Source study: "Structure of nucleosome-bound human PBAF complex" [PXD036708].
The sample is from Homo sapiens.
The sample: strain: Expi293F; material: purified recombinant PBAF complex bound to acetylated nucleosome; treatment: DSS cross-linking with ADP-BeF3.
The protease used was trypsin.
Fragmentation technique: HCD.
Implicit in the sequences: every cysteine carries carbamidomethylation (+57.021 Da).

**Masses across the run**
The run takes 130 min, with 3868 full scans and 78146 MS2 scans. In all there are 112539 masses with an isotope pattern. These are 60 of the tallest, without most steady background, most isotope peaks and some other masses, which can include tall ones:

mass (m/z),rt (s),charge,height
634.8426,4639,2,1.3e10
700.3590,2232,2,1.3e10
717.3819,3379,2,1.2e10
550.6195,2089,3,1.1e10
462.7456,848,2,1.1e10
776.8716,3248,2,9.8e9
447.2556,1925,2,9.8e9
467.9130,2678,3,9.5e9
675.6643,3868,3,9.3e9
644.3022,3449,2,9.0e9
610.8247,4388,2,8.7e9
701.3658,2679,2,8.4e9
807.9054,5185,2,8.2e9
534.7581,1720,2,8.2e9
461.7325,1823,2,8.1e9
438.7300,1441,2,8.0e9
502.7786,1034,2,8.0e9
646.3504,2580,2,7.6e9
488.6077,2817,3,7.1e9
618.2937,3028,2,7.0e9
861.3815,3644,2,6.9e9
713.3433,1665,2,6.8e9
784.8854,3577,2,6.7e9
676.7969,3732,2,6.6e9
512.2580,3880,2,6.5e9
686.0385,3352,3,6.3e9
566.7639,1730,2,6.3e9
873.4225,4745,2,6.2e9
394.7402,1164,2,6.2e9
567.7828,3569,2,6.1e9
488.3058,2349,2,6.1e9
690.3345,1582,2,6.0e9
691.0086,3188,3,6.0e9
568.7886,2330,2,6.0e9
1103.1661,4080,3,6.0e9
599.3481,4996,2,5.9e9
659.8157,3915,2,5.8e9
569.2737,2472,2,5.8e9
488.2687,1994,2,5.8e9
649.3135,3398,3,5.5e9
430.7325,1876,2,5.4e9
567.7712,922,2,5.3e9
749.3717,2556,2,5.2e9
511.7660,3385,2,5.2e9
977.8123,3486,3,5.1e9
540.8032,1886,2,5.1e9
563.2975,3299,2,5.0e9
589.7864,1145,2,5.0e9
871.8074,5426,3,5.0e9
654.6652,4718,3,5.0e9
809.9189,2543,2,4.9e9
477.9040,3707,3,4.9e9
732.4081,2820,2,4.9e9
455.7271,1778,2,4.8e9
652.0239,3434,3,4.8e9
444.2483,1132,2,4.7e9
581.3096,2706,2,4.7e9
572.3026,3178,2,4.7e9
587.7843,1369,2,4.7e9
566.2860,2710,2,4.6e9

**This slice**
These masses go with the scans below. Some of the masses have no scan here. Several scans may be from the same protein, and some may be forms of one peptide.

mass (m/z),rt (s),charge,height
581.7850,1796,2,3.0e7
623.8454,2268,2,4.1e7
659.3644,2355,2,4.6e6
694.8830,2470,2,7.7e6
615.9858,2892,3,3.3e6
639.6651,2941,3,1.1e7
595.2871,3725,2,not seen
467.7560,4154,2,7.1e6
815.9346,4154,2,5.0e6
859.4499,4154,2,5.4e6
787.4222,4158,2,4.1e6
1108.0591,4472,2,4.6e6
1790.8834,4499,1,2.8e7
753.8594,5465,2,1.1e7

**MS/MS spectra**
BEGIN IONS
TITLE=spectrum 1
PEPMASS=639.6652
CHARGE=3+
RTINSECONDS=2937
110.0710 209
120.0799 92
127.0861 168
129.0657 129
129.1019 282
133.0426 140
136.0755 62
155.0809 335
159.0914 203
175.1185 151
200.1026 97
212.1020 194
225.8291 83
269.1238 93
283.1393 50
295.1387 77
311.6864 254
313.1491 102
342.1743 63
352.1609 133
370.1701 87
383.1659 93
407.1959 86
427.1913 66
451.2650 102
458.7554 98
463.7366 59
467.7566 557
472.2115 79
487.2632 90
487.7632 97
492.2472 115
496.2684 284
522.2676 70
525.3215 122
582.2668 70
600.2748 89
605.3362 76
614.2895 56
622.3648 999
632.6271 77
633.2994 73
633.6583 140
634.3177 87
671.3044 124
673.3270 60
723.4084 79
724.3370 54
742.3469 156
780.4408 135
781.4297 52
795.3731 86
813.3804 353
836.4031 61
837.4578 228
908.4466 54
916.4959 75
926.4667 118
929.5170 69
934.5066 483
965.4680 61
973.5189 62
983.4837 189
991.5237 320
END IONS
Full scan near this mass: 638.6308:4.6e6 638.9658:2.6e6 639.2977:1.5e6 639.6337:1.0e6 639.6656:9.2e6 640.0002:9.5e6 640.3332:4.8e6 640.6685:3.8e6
Peptide matches: {"AGASGGAGAAAALGPGGTPGPPVR": "99%"}
Matched peaks:
175.1185  y1
525.3215  y5
622.3648  y6
311.6864  y6²⁺
723.4084  y7
780.4408  y8
837.4578  y9
934.5066  y10
467.7566  y10²⁺
991.5237  y11
496.2684  y11²⁺
129.0657  b2
200.1026  b3
472.2115  b7
600.2748  b9
671.3044  b10
742.3469  b11
813.3804  b12
926.4667  b13
983.4837  b14
451.2650  y4-NH3
605.3362  y6-NH3
916.4959  y10-H2O
458.7554  y10-H2O²⁺
973.5189  y11-H2O
487.2632  y11-H2O²⁺
487.7632  y11-NH3²⁺
269.1238  b4-H2O
383.1659  b6-H2O
582.2668  b9-H2O
724.3370  b11-H2O
795.3731  b12-H2O
908.4466  b13-H2O
965.4680  b14-H2O
633.6583  prec-H2O³⁺
127.0861  internal GP-CO
155.0809  internal GP
212.1020  internal GPG
313.1491  internal PGGT

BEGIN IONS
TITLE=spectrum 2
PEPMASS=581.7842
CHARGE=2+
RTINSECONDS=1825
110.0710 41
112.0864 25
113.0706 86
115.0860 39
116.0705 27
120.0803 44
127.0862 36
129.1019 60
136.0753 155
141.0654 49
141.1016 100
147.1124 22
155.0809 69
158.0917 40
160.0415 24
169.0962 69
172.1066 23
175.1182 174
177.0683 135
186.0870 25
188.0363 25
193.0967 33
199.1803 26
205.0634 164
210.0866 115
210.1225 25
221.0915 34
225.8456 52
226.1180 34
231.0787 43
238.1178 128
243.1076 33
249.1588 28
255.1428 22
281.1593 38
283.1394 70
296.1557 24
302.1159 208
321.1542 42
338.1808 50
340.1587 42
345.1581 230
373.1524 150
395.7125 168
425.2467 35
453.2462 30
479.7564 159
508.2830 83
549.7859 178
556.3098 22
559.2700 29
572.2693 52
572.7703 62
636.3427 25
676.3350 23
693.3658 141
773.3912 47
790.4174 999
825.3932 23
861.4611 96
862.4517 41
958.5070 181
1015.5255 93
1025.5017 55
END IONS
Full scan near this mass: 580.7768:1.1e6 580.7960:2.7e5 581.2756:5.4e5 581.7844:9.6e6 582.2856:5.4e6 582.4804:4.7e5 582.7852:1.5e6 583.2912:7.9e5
Peptide matches: {"M(ox)GPAPGQGLYR": "99%"}
Matched peaks:
175.1182  y1
338.1808  y2
508.2830  y4
636.3427  y5
693.3658  y6
790.4174  y7
395.7125  y7²⁺
861.4611  y8
958.5070  y9
479.7564  y9²⁺
1015.5255  y10
205.0634  b2
302.1159  b3
373.1524  b4
825.3932  b9
158.0917  y1-NH3
321.1542  y2-NH3
676.3350  y6-NH3
773.3912  y7-NH3
141.0654  b2-CH4SO
238.1178  b3-CH4SO
177.0683  a2
345.1581  a4
549.7859  prec-CH4SO²⁺
127.0862  internal GP-CO
141.1016  internal PA-CO
155.0809  internal GP
169.0962  internal PA
186.0870  internal GQ
226.1180  internal GPA
243.1076  internal GQG
283.1394  internal PGQ
340.1587  internal PGQG
453.2462  internal PGQGL
112.0864  immonium R-NH3
136.0753  immonium Y

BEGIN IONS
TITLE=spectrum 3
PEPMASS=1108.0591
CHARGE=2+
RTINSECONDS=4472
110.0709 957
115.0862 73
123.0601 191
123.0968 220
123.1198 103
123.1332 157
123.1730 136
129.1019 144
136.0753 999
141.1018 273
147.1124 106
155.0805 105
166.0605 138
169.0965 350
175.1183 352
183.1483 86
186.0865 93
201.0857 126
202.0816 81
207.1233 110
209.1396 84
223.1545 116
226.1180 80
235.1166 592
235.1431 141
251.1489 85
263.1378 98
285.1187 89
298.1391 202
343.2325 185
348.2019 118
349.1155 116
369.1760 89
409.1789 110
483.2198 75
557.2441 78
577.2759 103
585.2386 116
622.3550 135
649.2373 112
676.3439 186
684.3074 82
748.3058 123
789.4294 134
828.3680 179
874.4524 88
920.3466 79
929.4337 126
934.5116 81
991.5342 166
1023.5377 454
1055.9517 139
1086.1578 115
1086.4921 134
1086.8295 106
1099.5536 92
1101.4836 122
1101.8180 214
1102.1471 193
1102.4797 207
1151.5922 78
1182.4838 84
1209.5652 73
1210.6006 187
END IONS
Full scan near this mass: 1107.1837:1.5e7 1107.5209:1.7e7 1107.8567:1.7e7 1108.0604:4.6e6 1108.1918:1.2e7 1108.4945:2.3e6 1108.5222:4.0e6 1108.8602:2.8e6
Relative to scan 1, the neutral mass is about 298.13 Da heavier. Shared peaks include that scan's y1, y6, y10 and y11.
Peptide matches: {"PSGGAGASGGAGAAAALGPGGTPGPPVR": "60%", "anything else": "40%"}
Matched peaks:
175.1183  y1
622.3550  y6
934.5116  y10
991.5342  y11
409.1789  b6-H2O
1099.5536  prec-NH3²⁺

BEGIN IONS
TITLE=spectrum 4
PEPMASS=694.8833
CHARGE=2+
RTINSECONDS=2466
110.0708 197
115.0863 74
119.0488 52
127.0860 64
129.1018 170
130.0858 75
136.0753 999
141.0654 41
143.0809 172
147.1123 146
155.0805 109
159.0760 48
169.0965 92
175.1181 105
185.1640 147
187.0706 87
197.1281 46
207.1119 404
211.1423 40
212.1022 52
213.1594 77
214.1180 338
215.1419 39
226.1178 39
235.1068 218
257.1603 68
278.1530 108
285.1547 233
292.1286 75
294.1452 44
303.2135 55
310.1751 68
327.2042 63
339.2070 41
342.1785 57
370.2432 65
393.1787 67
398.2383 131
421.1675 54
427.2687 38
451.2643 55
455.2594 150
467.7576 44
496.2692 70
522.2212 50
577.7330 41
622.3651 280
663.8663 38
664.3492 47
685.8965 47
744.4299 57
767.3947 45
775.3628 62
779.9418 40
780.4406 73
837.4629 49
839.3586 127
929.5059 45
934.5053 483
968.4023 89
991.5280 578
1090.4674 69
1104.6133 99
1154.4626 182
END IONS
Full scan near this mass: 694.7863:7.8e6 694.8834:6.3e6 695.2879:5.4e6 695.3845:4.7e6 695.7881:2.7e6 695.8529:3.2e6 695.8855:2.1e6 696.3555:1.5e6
Compared with scan 1, this peptide measures about 528.22 Da lighter. The peaks in common include scan 1's y1, y6, y8, y10, y10²⁺, y11 and y11²⁺. Moved by the same mass: scan 1's b10 to 143.0809 (b2 here), b11 to 214.1180 (b3 here), b12 to 285.1547 (b4 here), b13 to 398.2383 (b5 here), b14 to 455.2594 (b6 here).
Peptide matches: {"AAAALGPGGTPGPPVR": "99%"}
Matched peaks:
175.1181  y1
622.3651  y6
780.4406  y8
934.5053  y10
467.7576  y10²⁺
991.5280  y11
496.2692  y11²⁺
1104.6133  y12
143.0809  b2
214.1180  b3
285.1547  b4
398.2383  b5
455.2594  b6
767.3947  b10
257.1603  y2-NH3
451.2643  y4-NH3
115.0863  a2
370.2432  a5
212.1022  internal GPG
327.2042  internal AAAL

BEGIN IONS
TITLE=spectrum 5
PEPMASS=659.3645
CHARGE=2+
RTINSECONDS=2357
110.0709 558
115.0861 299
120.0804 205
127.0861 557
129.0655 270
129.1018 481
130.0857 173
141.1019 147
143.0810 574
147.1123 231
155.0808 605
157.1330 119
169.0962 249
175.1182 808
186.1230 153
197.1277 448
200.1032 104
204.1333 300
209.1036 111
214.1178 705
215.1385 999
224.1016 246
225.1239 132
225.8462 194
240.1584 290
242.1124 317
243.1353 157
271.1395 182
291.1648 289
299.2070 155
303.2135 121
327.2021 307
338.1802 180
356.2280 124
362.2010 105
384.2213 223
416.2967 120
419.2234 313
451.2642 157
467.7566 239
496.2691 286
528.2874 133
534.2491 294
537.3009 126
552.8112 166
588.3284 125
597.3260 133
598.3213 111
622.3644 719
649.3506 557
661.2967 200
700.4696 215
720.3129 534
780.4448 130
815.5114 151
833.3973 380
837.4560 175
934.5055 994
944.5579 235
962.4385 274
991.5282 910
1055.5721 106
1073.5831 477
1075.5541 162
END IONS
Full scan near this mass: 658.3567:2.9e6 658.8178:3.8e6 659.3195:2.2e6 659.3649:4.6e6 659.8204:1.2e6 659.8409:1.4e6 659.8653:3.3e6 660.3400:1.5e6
Compared with scan 4, the neutral mass is about 71.04 Da lighter. Recurring here: that scan's b2, b3, y1, y6, y10, y10²⁺, y11 and y11²⁺. Moved by the same mass: that scan's b5 to 327.2021 (b4 here), b6 to 384.2213 (b5 here).
Peptide matches: {"AAALGPGGTPGPPVR": "99%"}
Matched peaks:
175.1182  y1
622.3644  y6
837.4560  y9
934.5055  y10
467.7566  y10²⁺
991.5282  y11
496.2691  y11²⁺
552.8112  y12²⁺
588.3284  y13²⁺
143.0810  b2
214.1178  b3
327.2021  b4
384.2213  b5
451.2642  y4-NH3
115.0861  a2
186.1230  a3
299.2070  a4
356.2280  a5

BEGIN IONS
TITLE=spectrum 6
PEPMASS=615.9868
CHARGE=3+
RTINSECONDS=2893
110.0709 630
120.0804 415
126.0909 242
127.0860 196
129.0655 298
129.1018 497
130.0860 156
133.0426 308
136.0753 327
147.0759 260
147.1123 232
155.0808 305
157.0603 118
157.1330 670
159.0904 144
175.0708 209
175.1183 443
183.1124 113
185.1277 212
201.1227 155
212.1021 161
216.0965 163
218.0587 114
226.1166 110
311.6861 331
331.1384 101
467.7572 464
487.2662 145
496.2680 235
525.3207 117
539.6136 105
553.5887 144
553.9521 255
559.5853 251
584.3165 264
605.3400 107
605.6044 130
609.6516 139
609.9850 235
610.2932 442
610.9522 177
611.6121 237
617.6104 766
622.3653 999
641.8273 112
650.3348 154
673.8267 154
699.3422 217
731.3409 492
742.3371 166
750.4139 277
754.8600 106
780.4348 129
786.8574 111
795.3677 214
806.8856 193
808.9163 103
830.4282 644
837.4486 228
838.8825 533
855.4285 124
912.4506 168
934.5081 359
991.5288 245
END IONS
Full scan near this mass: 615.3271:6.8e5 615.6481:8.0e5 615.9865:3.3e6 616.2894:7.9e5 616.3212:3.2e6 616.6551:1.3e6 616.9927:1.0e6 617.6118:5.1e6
Compared with scan 1, the neutral mass is about 71.04 Da lighter. Recurring here: scan 1's y6, y6²⁺, y8, y9, y10, y10²⁺, y11 and y11²⁺. Moved by the same mass: scan 1's b3 to 129.0655 (b2 here), b13 to 855.4285 (b12 here), b14 to 912.4506 (b13 here).
Peptide matches: {"GASGGAGAAAALGPGGTPGPPVR": "90%"}
Matched peaks:
175.1183  y1
622.3653  y6
311.6861  y6²⁺
780.4348  y8
837.4486  y9
934.5081  y10
467.7572  y10²⁺
991.5288  y11
496.2680  y11²⁺
129.0655  b2
216.0965  b3
855.4285  b12
912.4506  b13
605.3400  y6-NH3
487.2662  y11-H2O²⁺
609.9850  prec-H2O³⁺
212.1021  internal GPG

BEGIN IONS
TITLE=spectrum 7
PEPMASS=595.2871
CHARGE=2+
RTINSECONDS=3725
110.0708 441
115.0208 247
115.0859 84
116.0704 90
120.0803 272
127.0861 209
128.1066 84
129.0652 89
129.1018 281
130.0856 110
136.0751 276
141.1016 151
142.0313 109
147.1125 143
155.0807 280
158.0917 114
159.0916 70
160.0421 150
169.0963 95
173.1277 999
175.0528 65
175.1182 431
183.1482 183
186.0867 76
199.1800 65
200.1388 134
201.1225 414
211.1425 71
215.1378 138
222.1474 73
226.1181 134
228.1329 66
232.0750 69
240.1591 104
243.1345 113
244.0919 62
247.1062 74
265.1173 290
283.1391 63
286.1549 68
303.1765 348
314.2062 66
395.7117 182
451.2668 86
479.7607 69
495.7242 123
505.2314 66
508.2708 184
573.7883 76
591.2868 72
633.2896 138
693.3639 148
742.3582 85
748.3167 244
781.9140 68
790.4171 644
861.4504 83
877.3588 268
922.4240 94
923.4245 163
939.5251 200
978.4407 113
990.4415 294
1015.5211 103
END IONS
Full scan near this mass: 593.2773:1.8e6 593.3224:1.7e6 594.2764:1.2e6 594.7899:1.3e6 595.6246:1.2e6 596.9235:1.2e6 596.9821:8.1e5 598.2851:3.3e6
Against scan 2, the neutral mass is about 27.01 Da heavier. The peaks in common include that scan's y1, y6, y7, y7²⁺, y8, y9²⁺ and y10. Shifted by that mass: that scan's b2 to 232.0750.
Peptide matches: {"(carb)-MGPAPGQGLYR": "85%", "anything else": "15%"}
Matched peaks:
175.1182  y1
451.2668  y3
693.3639  y6
790.4171  y7
395.7117  y7²⁺
861.4504  y8
479.7607  y9²⁺
1015.5211  y10
508.2708  y10²⁺
175.0528  b1
232.0750  b2
158.0917  y1-NH3
226.1181  internal GPA
283.1391  internal PGQ
136.0751  immonium Y

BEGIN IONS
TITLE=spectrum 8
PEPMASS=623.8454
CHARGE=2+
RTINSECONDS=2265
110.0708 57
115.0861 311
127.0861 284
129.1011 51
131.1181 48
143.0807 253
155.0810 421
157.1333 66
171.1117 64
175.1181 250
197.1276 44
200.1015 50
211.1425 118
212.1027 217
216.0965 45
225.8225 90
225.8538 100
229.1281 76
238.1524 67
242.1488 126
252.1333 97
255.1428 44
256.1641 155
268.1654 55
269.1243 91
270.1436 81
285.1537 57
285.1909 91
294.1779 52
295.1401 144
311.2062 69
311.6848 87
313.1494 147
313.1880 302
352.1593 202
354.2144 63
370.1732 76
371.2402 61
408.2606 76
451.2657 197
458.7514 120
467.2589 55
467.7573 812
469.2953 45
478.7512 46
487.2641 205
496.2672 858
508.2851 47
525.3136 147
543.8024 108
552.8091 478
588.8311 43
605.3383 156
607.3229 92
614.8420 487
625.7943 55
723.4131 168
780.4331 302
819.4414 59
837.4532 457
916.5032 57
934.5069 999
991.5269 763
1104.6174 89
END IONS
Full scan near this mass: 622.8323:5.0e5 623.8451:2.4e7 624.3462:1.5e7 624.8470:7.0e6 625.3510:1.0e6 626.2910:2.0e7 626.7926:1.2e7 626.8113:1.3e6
Relative to scan 5, the neutral mass is about 71.04 Da lighter. The peaks in common include that scan's b2, y1, y9, y10, y10²⁺, y11, y11²⁺ and y12²⁺. Shifted by that mass: that scan's b4 to 256.1641 (b3 here), b5 to 313.1880 (b4 here).
Peptide matches: {"AALGPGGTPGPPVR": "99%"}
Matched peaks:
175.1181  y1
371.2402  y3
525.3136  y5
723.4131  y7
780.4331  y8
837.4532  y9
934.5069  y10
467.7573  y10²⁺
991.5269  y11
496.2672  y11²⁺
1104.6174  y12
552.8091  y12²⁺
143.0807  b2
256.1641  b3
313.1880  b4
467.2589  b6
354.2144  y3-NH3
451.2657  y4-NH3
508.2851  y5-NH3
605.3383  y6-NH3
819.4414  y9-H2O
916.5032  y10-H2O
458.7514  y10-H2O²⁺
487.2641  y11-H2O²⁺
543.8024  y12-H2O²⁺
238.1524  b3-H2O
607.3229  b8-H2O
115.0861  a2
285.1909  a4
614.8420  prec-H2O²⁺
127.0861  internal GP-CO
155.0810  internal GP
171.1117  internal LG
197.1276  internal PV
212.1027  internal GPG
216.0965  internal GGT
242.1488  internal ALG
252.1333  internal PGP
268.1654  internal LGP
269.1243  internal GPGG
294.1779  internal PPV
313.1494  internal PGGT

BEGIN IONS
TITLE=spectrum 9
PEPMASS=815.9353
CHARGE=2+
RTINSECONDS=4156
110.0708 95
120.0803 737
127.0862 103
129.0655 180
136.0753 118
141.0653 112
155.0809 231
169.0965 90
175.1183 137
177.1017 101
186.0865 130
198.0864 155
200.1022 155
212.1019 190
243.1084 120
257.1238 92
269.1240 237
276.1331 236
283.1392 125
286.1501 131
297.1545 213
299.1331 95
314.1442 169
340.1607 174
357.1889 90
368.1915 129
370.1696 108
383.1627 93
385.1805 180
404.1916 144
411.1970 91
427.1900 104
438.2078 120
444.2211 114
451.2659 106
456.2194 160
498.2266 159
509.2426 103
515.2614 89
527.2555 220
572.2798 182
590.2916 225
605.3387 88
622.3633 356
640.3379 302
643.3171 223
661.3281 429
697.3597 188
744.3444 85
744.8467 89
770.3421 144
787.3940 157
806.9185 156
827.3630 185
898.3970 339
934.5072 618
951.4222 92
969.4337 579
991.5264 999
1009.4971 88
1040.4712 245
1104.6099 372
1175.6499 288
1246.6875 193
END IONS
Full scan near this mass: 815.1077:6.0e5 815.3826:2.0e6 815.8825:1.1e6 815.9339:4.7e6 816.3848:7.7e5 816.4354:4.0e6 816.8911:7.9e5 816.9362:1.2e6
Against scan 6, the neutral mass is about 215.08 Da lighter. Recurring here: that scan's y1, y6, y10 and y11. Moved by the same mass: that scan's b12 to 640.3379 (b9 here), b13 to 697.3597 (b10 here).
Peptide matches: {"GGAGAAAALGPGGTPGPPVR": "99%"}
Matched peaks:
175.1183  y1
622.3633  y6
934.5072  y10
991.5264  y11
1104.6099  y12
1175.6499  y13
1246.6875  y14
186.0865  b3
243.1084  b4
314.1442  b5
385.1805  b6
456.2194  b7
527.2555  b8
640.3379  b9
697.3597  b10
1009.4971  b14
451.2659  y4-NH3
605.3387  y6-NH3
438.2078  b7-H2O
509.2426  b8-H2O
286.1501  a5
357.1889  a6
200.1022  internal AGA
212.1019  internal GPG
257.1238  internal GAGA
269.1240  internal GPGG

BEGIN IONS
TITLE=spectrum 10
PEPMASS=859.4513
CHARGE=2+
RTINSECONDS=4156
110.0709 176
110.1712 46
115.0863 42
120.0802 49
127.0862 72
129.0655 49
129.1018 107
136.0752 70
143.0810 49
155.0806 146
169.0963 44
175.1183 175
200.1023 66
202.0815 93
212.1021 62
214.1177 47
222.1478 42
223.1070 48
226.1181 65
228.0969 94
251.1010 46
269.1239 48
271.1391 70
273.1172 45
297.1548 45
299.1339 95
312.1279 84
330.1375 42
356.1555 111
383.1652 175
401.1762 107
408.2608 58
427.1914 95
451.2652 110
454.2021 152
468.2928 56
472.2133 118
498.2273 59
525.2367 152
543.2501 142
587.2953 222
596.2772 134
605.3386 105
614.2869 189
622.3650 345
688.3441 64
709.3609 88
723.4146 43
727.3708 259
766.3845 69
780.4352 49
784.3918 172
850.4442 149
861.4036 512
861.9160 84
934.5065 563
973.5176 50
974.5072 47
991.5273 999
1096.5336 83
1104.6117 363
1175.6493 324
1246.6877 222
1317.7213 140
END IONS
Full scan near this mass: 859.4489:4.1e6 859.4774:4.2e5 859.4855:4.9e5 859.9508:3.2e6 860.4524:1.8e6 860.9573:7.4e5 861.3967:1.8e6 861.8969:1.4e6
Against scan 9, the neutral mass is about 87.03 Da heavier. The two peak together, so the shorter may have broken off the longer in the ion source. The peaks in common include scan 9's y1, y6, y10, y11, y12, y13 and y14. Moved by the same mass: that scan's b3 to 273.1172 (b4 here), b4 to 330.1375 (b5 here), b5 to 401.1762 (b6 here), b6 to 472.2133 (b7 here), b7 to 543.2501 (b8 here).
Peptide matches: {"SGGAGAAAALGPGGTPGPPVR": "99%"}
Matched peaks:
175.1183  y1
468.2928  y4
622.3650  y6
723.4146  y7
780.4352  y8
934.5065  y10
991.5273  y11
1104.6117  y12
1175.6493  y13
1246.6877  y14
1317.7213  y15
202.0815  b3
273.1172  b4
330.1375  b5
401.1762  b6
472.2133  b7
543.2501  b8
614.2869  b9
727.3708  b10
784.3918  b11
1096.5336  b15
451.2652  y4-NH3
605.3386  y6-NH3
973.5176  y11-H2O
974.5072  y11-NH3
312.1279  b5-H2O
383.1652  b6-H2O
454.2021  b7-H2O
525.2367  b8-H2O
596.2772  b9-H2O
709.3609  b10-H2O
766.3845  b11-H2O
850.4442  prec-H2O²⁺
115.0863  internal AA-CO
127.0862  internal GP-CO
129.0655  internal GA
143.0810  internal AA
155.0806  internal GP
200.1023  internal AGA
212.1021  internal GPG
214.1177  internal AAA
269.1239  internal GPGG
271.1391  internal AGAA

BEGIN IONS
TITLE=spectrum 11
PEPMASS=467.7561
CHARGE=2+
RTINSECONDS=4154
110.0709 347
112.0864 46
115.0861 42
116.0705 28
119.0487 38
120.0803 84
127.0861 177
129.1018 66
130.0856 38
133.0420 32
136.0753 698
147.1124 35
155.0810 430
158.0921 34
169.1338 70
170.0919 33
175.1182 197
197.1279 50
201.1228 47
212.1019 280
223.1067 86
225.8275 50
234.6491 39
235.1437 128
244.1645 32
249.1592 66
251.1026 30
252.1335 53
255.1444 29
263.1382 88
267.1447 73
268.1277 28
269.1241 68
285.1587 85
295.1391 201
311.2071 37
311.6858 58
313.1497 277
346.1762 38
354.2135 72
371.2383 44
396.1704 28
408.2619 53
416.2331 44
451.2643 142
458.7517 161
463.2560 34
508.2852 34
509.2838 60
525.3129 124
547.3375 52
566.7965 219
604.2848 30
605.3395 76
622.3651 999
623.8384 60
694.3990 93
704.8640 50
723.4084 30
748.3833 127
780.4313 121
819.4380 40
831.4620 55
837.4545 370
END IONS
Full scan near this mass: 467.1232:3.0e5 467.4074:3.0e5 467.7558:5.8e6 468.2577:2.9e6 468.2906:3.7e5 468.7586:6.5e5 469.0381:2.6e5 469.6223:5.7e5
Compared with scan 8, the neutral mass is about 312.18 Da lighter. The peaks in common include scan 8's y1, y3, y5, y7, y8 and y9. Moved by the same mass: scan 8's b6 to 155.0810 (b2 here).
Peptide matches: {"PGGTPGPPVR": "99%"}
Matched peaks:
175.1182  y1
371.2383  y3
525.3129  y5
622.3651  y6
311.6858  y6²⁺
723.4084  y7
780.4313  y8
837.4545  y9
155.0810  b2
212.1019  b3
313.1497  b4
158.0921  y1-NH3
354.2135  y3-NH3
451.2643  y4-NH3
508.2852  y5-NH3
605.3395  y6-NH3
819.4380  y9-H2O
295.1391  b4-H2O
127.0861  a2
458.7517  prec-H2O²⁺
169.1338  internal PV-CO
197.1279  internal PV
252.1335  internal PGP
112.0864  immonium R-NH3

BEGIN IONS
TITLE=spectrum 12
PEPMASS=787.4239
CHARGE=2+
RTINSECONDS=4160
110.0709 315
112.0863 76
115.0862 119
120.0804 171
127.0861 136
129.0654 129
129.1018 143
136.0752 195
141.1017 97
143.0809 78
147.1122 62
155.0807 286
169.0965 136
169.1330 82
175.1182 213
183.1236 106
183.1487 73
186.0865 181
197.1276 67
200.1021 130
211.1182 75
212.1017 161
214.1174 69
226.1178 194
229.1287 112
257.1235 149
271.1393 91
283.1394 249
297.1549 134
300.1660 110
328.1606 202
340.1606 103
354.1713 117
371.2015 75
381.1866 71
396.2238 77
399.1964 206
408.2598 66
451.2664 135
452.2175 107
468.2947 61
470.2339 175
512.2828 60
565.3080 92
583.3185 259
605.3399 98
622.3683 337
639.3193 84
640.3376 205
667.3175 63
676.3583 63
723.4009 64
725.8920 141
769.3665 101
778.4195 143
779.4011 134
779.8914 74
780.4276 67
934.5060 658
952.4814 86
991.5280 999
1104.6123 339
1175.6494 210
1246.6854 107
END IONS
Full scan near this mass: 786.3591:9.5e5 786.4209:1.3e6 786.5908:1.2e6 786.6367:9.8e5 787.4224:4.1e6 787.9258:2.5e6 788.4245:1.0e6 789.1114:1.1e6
Compared with scan 9, this peptide measures about 57.02 Da lighter. Recurring here: that scan's y1, y6, y10, y11, y12, y13 and y14. Moved by the same mass: that scan's b3 to 129.0654 (b2 here), b4 to 186.0865 (b3 here), b5 to 257.1235 (b4 here), b6 to 328.1606 (b5 here), b7 to 399.1964 (b6 here).
Peptide matches: {"GAGAAAALGPGGTPGPPVR": "99%"}
Matched peaks:
175.1182  y1
468.2947  y4
622.3683  y6
780.4276  y8
934.5060  y10
991.5280  y11
1104.6123  y12
1175.6494  y13
1246.6854  y14
129.0654  b2
186.0865  b3
257.1235  b4
328.1606  b5
399.1964  b6
470.2339  b7
583.3185  b8
640.3376  b9
952.4814  b13
451.2664  y4-NH3
605.3399  y6-NH3
381.1866  b6-H2O
565.3080  b8-H2O
229.1287  a4
300.1660  a5
371.2015  a6
778.4195  prec-H2O²⁺
115.0862  internal AA-CO
127.0861  internal GP-CO
143.0809  internal AA
155.0807  internal GP
169.1330  internal PV-CO
197.1276  internal PV
200.1021  internal AGA
212.1017  internal GPG
214.1174  internal AAA
271.1393  internal AGAA
112.0863  immonium R-NH3

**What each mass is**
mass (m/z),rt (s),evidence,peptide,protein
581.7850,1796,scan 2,M(ox)GPAPGQGLYR,SMARCD1
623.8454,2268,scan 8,AALGPGGTPGPPVR,SMARCD1
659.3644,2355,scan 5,AAALGPGGTPGPPVR,SMARCD1
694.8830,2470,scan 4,AAAALGPGGTPGPPVR,SMARCD1
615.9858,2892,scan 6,GASGGAGAAAALGPGGTPGPPVR,SMARCD1
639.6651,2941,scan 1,AGASGGAGAAAALGPGGTPGPPVR,SMARCD1
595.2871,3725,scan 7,(carb)-MGPAPGQGLYR,SMARCD1
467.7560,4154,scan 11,PGGTPGPPVR,SMARCD1
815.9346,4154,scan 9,GGAGAAAALGPGGTPGPPVR,SMARCD1
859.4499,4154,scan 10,SGGAGAAAALGPGGTPGPPVR,SMARCD1
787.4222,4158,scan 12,GAGAAAALGPGGTPGPPVR,SMARCD1
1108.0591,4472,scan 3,PSGGAGASGGAGAAAALGPGGTPGPPVR (uncertain),"SMARCD1, if the peptide is right"
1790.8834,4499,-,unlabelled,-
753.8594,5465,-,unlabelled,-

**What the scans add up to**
- Scans 1, 2, 4, 5, 6, 7, 8, 9, 10, 11 and 12: 10 peptides of SWI/SNF-related matrix-associated actin-dependent regulator of chromatin subfamily D member 1 (SMARCD1, Q96GM5). These scans cover residues 16-50 of its 515 residues. Scan 3 may belong here too.